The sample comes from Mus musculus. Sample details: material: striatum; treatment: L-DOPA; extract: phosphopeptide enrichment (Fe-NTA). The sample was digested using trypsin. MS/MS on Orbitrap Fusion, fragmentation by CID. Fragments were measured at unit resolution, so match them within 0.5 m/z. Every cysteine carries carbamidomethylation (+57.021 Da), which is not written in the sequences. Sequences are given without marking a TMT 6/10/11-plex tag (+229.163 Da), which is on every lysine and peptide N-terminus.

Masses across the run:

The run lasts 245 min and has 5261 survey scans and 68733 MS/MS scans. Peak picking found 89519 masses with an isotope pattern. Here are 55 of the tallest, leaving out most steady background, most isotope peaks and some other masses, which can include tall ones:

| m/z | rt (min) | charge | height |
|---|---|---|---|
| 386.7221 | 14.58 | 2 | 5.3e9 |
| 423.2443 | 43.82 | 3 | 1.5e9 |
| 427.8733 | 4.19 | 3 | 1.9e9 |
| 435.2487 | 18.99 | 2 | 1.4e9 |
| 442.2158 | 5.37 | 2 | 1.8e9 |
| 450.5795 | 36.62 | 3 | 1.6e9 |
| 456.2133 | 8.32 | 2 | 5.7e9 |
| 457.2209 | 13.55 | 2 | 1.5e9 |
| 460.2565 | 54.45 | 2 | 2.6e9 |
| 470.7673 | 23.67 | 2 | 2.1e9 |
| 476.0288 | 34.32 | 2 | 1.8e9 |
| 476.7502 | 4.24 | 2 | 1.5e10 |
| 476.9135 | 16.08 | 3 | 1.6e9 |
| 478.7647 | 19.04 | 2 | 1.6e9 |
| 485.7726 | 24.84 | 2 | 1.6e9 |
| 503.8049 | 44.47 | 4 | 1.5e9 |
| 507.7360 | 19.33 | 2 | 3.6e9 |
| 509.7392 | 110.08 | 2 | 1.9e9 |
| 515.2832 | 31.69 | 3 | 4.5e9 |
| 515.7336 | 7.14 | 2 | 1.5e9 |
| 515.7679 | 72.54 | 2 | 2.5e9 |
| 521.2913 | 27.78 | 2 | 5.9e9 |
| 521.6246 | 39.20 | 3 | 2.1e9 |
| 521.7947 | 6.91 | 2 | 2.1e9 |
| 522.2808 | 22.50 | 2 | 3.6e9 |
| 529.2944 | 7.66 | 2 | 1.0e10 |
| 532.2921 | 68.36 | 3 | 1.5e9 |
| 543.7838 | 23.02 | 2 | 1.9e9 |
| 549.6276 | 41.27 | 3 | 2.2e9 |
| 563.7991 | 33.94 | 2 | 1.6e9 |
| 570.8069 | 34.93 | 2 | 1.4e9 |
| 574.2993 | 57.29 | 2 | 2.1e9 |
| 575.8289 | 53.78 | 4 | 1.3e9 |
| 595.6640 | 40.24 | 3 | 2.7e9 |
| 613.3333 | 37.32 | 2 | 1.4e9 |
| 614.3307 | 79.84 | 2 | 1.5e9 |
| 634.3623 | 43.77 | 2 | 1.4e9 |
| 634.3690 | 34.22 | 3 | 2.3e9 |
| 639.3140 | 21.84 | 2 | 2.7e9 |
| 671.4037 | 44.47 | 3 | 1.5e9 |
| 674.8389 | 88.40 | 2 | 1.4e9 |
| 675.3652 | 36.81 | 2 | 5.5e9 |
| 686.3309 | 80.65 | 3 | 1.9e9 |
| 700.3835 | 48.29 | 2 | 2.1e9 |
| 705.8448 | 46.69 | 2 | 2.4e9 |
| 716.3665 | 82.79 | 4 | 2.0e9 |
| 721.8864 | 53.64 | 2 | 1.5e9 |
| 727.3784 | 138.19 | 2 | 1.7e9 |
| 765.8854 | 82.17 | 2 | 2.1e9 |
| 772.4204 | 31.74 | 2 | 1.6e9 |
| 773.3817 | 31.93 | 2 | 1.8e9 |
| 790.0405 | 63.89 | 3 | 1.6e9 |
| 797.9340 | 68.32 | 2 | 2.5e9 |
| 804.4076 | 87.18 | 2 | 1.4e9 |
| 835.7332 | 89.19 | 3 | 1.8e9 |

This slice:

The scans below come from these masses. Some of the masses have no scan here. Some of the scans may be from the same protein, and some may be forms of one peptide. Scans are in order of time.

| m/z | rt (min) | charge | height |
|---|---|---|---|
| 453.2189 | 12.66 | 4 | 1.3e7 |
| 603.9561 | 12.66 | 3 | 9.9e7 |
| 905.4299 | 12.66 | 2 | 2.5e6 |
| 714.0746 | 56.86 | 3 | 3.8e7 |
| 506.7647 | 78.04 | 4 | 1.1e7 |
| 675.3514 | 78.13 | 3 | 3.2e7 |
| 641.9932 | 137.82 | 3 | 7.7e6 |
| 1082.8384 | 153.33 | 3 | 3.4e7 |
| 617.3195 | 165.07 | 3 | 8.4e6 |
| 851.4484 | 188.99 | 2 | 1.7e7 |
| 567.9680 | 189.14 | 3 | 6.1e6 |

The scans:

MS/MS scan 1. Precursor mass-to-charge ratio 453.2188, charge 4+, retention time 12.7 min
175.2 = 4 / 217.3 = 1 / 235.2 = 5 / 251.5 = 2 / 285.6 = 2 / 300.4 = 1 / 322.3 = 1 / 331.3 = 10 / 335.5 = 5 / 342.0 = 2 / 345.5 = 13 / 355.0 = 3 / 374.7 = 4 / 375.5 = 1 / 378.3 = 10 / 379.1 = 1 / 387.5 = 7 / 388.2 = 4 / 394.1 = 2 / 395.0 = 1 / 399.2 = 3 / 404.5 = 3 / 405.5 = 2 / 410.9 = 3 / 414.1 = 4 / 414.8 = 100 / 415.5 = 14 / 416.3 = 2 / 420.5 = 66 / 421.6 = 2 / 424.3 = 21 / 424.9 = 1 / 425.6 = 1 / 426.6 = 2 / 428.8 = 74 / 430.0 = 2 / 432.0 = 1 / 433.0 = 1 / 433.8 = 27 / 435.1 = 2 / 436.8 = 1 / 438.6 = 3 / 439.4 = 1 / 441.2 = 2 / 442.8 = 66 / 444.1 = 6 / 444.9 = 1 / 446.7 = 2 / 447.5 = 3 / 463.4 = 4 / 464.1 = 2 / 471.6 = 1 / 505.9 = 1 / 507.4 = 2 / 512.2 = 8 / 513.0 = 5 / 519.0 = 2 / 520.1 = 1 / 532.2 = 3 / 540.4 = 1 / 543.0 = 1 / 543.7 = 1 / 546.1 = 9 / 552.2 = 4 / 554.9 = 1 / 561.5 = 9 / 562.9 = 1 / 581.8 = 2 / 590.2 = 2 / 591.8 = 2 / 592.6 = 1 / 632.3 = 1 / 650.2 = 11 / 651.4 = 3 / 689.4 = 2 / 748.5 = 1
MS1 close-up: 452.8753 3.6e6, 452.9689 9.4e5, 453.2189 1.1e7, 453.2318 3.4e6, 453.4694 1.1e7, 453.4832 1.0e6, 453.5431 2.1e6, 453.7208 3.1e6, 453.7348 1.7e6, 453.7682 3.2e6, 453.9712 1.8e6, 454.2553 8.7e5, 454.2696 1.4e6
ID: DKGS[+79.9663]PHSEGSDR
Conf.: highly likely
Annotation: 175.2 y1; 394.1 y7(2+); 414.8 b4-H3PO4(2+); 428.8 precursor-H3PO4(4+); 433.8 y8-H2O(2+); 442.8 y8(2+); 463.4 b5-H3PO4(2+); 532.2 b6-H3PO4(2+); 650.2 y6; 651.4 y6 iso1

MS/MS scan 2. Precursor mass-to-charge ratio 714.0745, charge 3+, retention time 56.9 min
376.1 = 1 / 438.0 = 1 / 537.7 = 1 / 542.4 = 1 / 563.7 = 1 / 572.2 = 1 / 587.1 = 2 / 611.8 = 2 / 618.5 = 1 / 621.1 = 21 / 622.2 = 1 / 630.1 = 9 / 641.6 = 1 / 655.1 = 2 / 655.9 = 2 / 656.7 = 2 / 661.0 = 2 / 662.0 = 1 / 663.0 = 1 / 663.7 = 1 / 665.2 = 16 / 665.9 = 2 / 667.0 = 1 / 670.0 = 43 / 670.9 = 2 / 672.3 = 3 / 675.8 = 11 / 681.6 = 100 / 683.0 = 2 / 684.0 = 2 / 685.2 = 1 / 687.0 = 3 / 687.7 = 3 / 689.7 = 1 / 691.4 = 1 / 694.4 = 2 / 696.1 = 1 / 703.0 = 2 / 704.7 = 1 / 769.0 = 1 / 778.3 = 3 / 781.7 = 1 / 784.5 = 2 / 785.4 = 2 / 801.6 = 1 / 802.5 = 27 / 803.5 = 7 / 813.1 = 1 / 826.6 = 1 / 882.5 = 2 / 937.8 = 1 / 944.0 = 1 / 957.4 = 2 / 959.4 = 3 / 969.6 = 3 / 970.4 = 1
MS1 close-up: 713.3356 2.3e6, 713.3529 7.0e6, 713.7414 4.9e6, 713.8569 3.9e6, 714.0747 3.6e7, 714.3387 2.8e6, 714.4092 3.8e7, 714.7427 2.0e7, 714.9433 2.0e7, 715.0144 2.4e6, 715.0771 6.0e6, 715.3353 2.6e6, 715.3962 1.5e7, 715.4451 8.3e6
ID: RS[+79.9663]SIIKDPSNQK
Conf.: about even
Lower-ranked matches: RSS[+79.9663]IIKDPSNQK (less likely)
Annotation, taking the likeliest candidate: 621.1 b7-H3PO4(2+); 661.0 b7-H2O(2+); 670.0 b7(2+); 681.6 precursor-H3PO4(3+); 694.4 y8(2+); 802.5 y5; 803.5 y5 iso1

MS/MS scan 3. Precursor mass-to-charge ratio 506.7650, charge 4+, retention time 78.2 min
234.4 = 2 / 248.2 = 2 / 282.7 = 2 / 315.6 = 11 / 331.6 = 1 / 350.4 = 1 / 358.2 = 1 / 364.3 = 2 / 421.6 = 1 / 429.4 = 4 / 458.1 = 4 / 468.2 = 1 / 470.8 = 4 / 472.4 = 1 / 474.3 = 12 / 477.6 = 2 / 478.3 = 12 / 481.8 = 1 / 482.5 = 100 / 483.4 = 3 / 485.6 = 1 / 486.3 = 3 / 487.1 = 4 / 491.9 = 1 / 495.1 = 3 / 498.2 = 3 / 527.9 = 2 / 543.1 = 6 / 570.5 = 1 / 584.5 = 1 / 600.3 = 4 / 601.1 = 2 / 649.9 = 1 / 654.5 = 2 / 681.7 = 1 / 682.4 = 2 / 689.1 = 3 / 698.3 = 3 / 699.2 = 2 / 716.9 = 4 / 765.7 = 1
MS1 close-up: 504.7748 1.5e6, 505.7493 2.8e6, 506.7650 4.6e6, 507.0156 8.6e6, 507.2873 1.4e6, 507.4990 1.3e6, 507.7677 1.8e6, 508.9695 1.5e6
ID: QHS[+79.9663]YDNILDKPR
Conf.: almost certain
Annotation: 248.2 b2(2+); 282.7 b3-H3PO4(2+); 315.6 y3(2+); 429.4 y5(2+); 470.8 b5(2+); 478.3 b2-NH3 or y10-H3PO4(3+); 482.5 precursor-H3PO4(4+); 495.1 b2; 527.9 b6(2+); 543.1 y7(2+); 600.3 y8(2+); 698.3 b9(2+)

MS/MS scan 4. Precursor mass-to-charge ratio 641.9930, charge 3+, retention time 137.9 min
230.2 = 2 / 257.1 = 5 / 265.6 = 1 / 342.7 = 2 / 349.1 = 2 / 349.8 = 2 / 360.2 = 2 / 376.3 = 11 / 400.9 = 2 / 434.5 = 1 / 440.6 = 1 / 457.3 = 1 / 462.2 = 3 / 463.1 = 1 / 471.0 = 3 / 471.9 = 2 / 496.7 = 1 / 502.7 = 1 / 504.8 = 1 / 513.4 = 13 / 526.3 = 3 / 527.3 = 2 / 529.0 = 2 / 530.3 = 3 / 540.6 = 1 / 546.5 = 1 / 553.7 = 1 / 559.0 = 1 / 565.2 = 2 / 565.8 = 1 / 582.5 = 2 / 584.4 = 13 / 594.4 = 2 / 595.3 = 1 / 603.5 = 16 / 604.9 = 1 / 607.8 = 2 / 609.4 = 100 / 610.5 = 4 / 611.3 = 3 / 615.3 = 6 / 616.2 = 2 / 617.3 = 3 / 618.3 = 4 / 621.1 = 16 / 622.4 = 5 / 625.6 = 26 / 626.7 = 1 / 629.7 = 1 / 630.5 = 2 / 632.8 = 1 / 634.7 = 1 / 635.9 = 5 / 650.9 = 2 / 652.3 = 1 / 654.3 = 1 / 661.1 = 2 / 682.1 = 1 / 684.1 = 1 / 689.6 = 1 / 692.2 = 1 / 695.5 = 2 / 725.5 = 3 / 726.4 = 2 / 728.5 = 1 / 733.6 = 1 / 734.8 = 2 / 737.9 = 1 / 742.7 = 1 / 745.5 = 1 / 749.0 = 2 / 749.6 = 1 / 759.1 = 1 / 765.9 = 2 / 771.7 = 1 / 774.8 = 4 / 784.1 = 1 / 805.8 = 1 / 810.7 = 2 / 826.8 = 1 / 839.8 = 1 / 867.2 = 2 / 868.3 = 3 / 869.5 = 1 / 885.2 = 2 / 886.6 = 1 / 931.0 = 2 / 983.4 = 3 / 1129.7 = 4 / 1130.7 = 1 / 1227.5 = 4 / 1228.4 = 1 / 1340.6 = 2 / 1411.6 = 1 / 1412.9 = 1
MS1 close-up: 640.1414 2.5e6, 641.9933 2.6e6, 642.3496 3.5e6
ID: INS[+79.9663]LMDEDIAHK
Conf.: almost certain
Annotation: 257.1 y2(2+); 376.3 y1; 462.2 y6-H2O(2+); 513.4 y2; 526.3 b3-H3PO4; 584.4 y3; 594.4 y8(2+); 609.4 precursor-H3PO4(3+); 650.9 y9(2+); 734.8 y10(2+); 774.8 b11(2+); 868.3 b5; 869.5 b5 iso1; 983.4 b6; 1129.7 b8-H3PO4; 1130.7 b8-H3PO4 iso1; 1227.5 b8; 1228.4 b8 iso1

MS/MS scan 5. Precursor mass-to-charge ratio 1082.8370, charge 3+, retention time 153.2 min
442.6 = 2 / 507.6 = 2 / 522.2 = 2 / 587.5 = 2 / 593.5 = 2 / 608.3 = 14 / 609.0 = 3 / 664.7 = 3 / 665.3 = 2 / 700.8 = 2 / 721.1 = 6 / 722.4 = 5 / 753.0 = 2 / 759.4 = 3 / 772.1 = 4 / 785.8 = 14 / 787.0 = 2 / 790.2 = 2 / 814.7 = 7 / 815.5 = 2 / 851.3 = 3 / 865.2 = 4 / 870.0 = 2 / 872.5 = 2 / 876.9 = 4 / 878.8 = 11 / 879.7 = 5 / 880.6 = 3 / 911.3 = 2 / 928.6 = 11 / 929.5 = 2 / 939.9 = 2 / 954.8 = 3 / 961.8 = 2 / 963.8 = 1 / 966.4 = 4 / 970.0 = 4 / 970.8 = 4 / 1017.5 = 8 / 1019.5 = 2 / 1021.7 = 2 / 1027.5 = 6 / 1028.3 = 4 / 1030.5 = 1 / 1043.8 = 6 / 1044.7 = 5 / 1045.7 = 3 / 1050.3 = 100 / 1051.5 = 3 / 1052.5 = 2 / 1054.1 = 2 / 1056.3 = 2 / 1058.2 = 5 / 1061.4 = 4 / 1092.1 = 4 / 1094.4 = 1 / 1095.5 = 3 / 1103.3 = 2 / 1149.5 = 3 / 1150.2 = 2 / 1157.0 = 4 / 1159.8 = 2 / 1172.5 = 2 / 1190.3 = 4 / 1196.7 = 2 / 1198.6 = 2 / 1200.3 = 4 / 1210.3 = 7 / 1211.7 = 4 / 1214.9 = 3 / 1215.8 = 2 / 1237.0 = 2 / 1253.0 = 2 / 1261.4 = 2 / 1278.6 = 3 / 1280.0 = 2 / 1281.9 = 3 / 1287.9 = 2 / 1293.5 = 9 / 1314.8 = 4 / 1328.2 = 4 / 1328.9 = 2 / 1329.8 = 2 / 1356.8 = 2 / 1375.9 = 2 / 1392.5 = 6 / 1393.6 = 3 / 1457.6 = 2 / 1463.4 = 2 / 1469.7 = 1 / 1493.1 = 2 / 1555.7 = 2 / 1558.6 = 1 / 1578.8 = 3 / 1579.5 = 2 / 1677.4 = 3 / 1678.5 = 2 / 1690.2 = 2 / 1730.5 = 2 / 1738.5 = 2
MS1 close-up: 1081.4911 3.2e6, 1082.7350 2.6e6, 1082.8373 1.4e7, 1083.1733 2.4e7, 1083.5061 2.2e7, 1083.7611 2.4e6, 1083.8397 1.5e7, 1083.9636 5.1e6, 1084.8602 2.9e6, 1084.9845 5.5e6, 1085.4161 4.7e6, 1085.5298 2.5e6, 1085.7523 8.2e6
ID: KLPSESDLLEGEVT[+79.9663]DEDEEAEMSR
Conf.: almost certain
Annotation: 522.2 y4; 608.3 b7(2+); 785.8 b10(2+); 851.3 y7; 878.8 b12(2+); 928.6 b13(2+); 966.4 y8; 970.0 b14-H3PO4(2+); 1027.5 b15-H3PO4(2+); 1050.3 precursor-H3PO4(3+); 1092.1 b16-H3PO4(2+); 1095.5 y9; 1149.5 b17-H3PO4(2+); 1210.3 y10; 1278.6 b19-H3PO4(2+); 1293.5 y11-H3PO4; 1328.9 b8; 1329.8 b8 iso1; 1392.5 y12-H3PO4; 1393.6 y12-H3PO4 iso1

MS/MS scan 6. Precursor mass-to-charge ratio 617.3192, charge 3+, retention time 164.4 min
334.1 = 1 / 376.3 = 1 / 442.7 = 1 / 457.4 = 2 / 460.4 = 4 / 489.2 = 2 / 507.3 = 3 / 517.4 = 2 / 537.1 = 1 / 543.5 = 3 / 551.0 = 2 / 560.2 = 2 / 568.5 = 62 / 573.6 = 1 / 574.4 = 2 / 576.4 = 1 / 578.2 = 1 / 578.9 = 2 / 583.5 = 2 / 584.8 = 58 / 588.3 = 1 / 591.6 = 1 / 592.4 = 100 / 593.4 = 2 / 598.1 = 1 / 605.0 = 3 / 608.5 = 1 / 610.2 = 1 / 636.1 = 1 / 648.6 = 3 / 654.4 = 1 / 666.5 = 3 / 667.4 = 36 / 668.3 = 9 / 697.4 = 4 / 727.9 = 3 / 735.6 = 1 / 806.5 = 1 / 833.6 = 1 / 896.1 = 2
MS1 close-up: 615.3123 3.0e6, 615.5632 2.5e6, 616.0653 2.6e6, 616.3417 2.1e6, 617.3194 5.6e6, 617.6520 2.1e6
ID: QVPLPS[+79.9663]PSSMSAALR
Conf.: highly likely
Lower-ranked matches: QVPLPSPS[+79.9663]SMSAALR (less likely)
Annotation, taking the likeliest candidate: 460.4 y9(2+); 543.5 y11-H3PO4(2+); 583.5 y11-H2O(2+); 584.8 precursor-H3PO4(3+); 592.4 y11(2+); 667.4 b4 or b10(2+)

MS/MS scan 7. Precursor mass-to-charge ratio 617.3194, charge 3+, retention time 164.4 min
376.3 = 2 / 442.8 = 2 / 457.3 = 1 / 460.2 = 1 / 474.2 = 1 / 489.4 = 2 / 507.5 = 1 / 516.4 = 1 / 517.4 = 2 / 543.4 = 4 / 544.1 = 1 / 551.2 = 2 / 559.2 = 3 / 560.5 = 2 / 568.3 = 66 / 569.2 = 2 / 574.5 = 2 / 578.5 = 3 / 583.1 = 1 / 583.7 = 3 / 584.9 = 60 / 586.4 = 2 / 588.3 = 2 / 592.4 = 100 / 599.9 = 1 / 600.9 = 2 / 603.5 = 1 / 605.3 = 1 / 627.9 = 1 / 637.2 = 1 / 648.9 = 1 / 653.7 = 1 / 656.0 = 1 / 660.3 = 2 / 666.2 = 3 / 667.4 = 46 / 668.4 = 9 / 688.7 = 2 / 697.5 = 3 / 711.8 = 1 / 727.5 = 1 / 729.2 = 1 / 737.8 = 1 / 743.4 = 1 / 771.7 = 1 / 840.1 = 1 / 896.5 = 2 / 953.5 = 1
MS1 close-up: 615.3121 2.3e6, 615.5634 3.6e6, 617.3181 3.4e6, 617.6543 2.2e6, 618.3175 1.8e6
ID: QVPLPS[+79.9663]PSSMSAALR
Conf.: more likely than not
Lower-ranked matches: QVPLPSPSS[+79.9663]MSAALR (less likely); QVPLPSPS[+79.9663]SMSAALR (less likely)
Annotation, taking the likeliest candidate: 543.4 y11-H3PO4(2+); 584.9 precursor-H3PO4(3+); 592.4 y11(2+); 667.4 b4 or b10(2+)

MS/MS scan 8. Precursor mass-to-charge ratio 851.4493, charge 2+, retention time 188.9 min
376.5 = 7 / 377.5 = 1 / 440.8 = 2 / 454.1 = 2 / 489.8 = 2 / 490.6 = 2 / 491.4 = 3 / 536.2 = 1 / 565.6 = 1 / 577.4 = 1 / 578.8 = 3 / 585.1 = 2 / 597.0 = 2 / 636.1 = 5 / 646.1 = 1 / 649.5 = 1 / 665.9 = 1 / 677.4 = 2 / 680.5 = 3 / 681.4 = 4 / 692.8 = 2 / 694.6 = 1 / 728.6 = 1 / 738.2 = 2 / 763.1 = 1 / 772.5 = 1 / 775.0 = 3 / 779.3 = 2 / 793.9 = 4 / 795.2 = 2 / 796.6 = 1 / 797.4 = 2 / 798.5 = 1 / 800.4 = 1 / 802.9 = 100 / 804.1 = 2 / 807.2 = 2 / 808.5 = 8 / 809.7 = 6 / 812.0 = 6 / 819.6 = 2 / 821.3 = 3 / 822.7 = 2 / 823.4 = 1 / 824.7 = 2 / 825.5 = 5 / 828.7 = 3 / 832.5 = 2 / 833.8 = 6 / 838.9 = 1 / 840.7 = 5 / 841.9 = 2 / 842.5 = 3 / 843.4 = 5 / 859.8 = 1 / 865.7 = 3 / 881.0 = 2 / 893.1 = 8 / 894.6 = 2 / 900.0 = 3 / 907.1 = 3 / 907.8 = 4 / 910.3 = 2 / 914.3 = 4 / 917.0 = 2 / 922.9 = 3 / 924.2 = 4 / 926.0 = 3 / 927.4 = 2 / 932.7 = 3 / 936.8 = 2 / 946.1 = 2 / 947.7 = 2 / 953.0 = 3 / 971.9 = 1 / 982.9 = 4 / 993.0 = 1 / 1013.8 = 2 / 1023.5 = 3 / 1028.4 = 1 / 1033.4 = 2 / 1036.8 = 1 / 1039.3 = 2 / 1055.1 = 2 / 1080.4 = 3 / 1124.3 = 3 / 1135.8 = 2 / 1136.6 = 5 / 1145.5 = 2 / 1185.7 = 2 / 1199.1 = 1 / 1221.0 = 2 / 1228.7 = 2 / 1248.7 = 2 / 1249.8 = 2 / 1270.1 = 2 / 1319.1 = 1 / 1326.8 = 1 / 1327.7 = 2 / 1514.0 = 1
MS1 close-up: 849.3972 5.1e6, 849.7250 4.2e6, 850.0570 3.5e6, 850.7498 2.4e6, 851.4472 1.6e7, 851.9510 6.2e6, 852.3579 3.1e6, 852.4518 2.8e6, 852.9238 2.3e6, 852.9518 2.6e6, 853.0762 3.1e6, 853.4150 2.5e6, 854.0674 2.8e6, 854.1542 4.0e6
ID: GS[+79.9663]LIVDMVSDK
Conf.: almost certain
Annotation: 376.5 y1; 377.5 y1 iso1; 491.4 y2; 680.5 b4; 681.4 b5-H3PO4; 802.9 precursor-H3PO4(2+); 808.5 y5; 842.5 precursor-H2O(2+)

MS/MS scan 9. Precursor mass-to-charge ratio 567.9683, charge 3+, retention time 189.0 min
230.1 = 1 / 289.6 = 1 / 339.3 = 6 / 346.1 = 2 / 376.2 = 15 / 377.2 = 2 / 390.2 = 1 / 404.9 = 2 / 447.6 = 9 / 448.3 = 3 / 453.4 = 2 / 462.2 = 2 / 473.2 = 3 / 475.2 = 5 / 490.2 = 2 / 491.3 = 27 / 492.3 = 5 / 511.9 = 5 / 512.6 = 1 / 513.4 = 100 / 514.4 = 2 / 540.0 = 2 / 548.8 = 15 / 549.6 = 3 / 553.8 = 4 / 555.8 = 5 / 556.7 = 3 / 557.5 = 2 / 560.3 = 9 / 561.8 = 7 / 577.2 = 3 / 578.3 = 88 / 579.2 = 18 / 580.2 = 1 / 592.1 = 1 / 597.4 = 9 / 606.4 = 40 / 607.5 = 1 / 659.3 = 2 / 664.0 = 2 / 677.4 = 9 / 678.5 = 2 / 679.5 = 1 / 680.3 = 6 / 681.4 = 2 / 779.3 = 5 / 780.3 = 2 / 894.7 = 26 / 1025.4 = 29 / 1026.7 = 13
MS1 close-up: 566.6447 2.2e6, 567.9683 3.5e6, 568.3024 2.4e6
Same neutral mass as scan 8, at another charge and at about the same time. The peaks in common include that scan's b4, y1 and y2.
ID: GS[+79.9663]LIVDMVSDK
Conf.: almost certain
Annotation: 339.3 y4(2+); 376.2 y1; 377.2 y1 iso1; 404.9 y5(2+); 447.6 b6(2+); 473.2 y2-H2O; 491.3 y2; 492.3 y2 iso1; 511.9 y7(2+); 513.4 b7(2+); 553.8 b8-H2O(2+); 560.3 y3-H2O; 578.3 y3; 579.2 y3 iso1; 597.4 b9-H2O(2+); 606.4 b9(2+); 664.0 b10(2+); 677.4 y4; 678.5 y4 iso1; 680.3 b4; 779.3 b5; 780.3 b5 iso1; 1025.4 b7

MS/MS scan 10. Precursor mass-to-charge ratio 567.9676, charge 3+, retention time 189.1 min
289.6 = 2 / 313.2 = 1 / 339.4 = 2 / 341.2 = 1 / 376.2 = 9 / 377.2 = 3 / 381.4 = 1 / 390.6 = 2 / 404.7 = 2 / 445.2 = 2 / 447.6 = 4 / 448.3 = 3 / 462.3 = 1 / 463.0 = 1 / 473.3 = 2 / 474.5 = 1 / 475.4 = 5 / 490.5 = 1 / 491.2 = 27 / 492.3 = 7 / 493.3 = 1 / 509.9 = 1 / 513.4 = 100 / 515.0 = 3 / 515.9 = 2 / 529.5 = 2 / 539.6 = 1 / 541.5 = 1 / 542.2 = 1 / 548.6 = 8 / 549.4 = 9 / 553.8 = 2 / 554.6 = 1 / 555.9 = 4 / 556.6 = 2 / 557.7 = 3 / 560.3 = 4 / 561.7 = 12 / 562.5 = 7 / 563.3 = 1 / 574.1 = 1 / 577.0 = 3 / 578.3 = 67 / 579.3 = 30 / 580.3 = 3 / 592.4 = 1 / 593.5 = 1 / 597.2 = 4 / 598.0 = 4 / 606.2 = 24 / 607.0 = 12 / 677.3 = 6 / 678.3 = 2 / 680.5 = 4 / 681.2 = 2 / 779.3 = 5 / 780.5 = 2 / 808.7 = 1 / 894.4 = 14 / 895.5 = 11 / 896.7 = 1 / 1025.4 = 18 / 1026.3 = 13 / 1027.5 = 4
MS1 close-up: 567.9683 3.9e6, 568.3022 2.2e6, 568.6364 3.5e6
Same precursor as scan 9 and at about the same time. Shared peaks include scan 9's b6(2+), b7, b7(2+), b9(2+), y1, y2, y3 and y4.
ID: GS[+79.9663]LIVDMVSDK
Conf.: almost certain
Annotation: 289.6 y3(2+); 376.2 y1; 377.2 y1 iso1; 447.6 b6(2+); 491.2 y2; 492.3 y2 iso1; 513.4 b7(2+); 553.8 b8-H2O(2+); 560.3 y3-H2O; 578.3 y3; 579.3 y3 iso1; 606.2 b9(2+); 677.3 y4; 678.3 y4 iso1; 779.3 b5; 780.5 b5 iso1; 894.4 b6; 1025.4 b7; 1026.3 b7 iso1

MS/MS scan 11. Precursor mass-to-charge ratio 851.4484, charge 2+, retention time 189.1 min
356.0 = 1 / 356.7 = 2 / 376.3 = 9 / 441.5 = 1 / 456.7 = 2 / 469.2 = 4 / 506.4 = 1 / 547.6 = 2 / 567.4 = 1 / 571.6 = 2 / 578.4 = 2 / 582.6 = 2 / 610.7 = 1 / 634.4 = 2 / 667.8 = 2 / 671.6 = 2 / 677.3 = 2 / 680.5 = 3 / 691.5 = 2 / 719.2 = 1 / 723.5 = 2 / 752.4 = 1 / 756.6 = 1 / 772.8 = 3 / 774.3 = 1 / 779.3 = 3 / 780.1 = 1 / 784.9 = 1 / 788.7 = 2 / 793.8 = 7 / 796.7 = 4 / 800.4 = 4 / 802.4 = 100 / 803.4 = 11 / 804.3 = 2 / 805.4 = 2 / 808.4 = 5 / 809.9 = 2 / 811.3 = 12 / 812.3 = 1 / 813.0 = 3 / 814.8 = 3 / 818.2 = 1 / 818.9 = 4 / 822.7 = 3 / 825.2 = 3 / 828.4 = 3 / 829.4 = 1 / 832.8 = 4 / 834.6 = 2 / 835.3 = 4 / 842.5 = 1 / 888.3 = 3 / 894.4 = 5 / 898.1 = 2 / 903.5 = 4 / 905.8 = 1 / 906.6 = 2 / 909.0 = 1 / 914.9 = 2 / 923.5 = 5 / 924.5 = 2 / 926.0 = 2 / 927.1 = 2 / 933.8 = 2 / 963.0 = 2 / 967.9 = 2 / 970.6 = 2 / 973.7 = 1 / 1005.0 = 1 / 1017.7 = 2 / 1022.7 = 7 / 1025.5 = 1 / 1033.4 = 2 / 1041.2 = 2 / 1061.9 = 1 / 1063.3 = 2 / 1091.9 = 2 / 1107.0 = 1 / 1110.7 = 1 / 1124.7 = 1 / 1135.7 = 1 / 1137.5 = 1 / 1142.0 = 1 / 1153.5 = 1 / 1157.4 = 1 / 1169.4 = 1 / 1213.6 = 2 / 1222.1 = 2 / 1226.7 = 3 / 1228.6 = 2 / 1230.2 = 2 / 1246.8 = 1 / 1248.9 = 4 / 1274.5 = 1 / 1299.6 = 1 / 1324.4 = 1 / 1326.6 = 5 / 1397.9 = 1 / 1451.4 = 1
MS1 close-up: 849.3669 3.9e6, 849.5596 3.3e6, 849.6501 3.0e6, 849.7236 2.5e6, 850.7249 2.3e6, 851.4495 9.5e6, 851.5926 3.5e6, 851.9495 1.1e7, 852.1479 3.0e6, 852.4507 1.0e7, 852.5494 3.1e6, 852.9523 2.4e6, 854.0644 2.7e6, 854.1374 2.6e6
Same neutral mass as scan 9, at another charge and at about the same time. The peaks in common include that scan's b4, b5 and y1.
ID: GS[+79.9663]LIVDMVSDK
Conf.: almost certain
Annotation: 376.3 y1; 469.2 b3-H3PO4; 582.6 b4-H3PO4; 680.5 b4; 779.3 b5; 780.1 b5 iso1; 796.7 b6-H3PO4; 802.4 precursor-H3PO4(2+); 808.4 y5; 894.4 b6; 923.5 y6; 924.5 y6 iso1; 1022.7 y7; 1228.6 b10-H3PO4; 1326.6 b10

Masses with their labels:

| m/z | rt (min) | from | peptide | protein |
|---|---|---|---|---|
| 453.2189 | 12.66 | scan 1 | DKGS[+79.9663]PHSEGSDR | Grin2a |
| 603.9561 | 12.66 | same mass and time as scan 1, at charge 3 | DKGS[+79.9663]PHSEGSDR | Grin2a |
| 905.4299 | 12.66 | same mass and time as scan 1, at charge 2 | DKGS[+79.9663]PHSEGSDR | Grin2a |
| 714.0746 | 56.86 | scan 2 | RS[+79.9663]SIIKDPSNQK (site uncertain) | Plcl1 |
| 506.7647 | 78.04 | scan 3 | QHS[+79.9663]YDNILDKPR | Grin2a |
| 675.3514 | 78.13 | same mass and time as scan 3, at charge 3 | QHS[+79.9663]YDNILDKPR | Grin2a |
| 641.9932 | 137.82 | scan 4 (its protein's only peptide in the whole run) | INS[+79.9663]LMDEDIAHK | Grid1 (rests on one peptide) |
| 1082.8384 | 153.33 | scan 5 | KLPSESDLLEGEVT[+79.9663]DEDEEAEMSR | Plcl1 |
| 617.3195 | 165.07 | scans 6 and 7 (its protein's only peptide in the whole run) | QVPLPS[+79.9663]PSSMSAALR (site uncertain) | Doc2a (rests on one peptide) |
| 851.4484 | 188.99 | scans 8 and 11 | GS[+79.9663]LIVDMVSDK | Grin2a |
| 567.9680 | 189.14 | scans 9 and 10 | GS[+79.9663]LIVDMVSDK | Grin2a |

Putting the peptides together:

- Scans 1, 3, 8, 9, 10 and 11: 3 peptides of Glutamate receptor ionotropic, NMDA 2A (Grin2a, P35436). These scans cover residues 928-938, 1195-1206 and 1289-1300 of its 1464 residues.
- Scans 2 and 5: 2 peptides of Inactive phospholipase C-like protein 1 (Plcl1, Q3USB7). These scans cover residues 76-87 and 544-567 of its 1096 residues.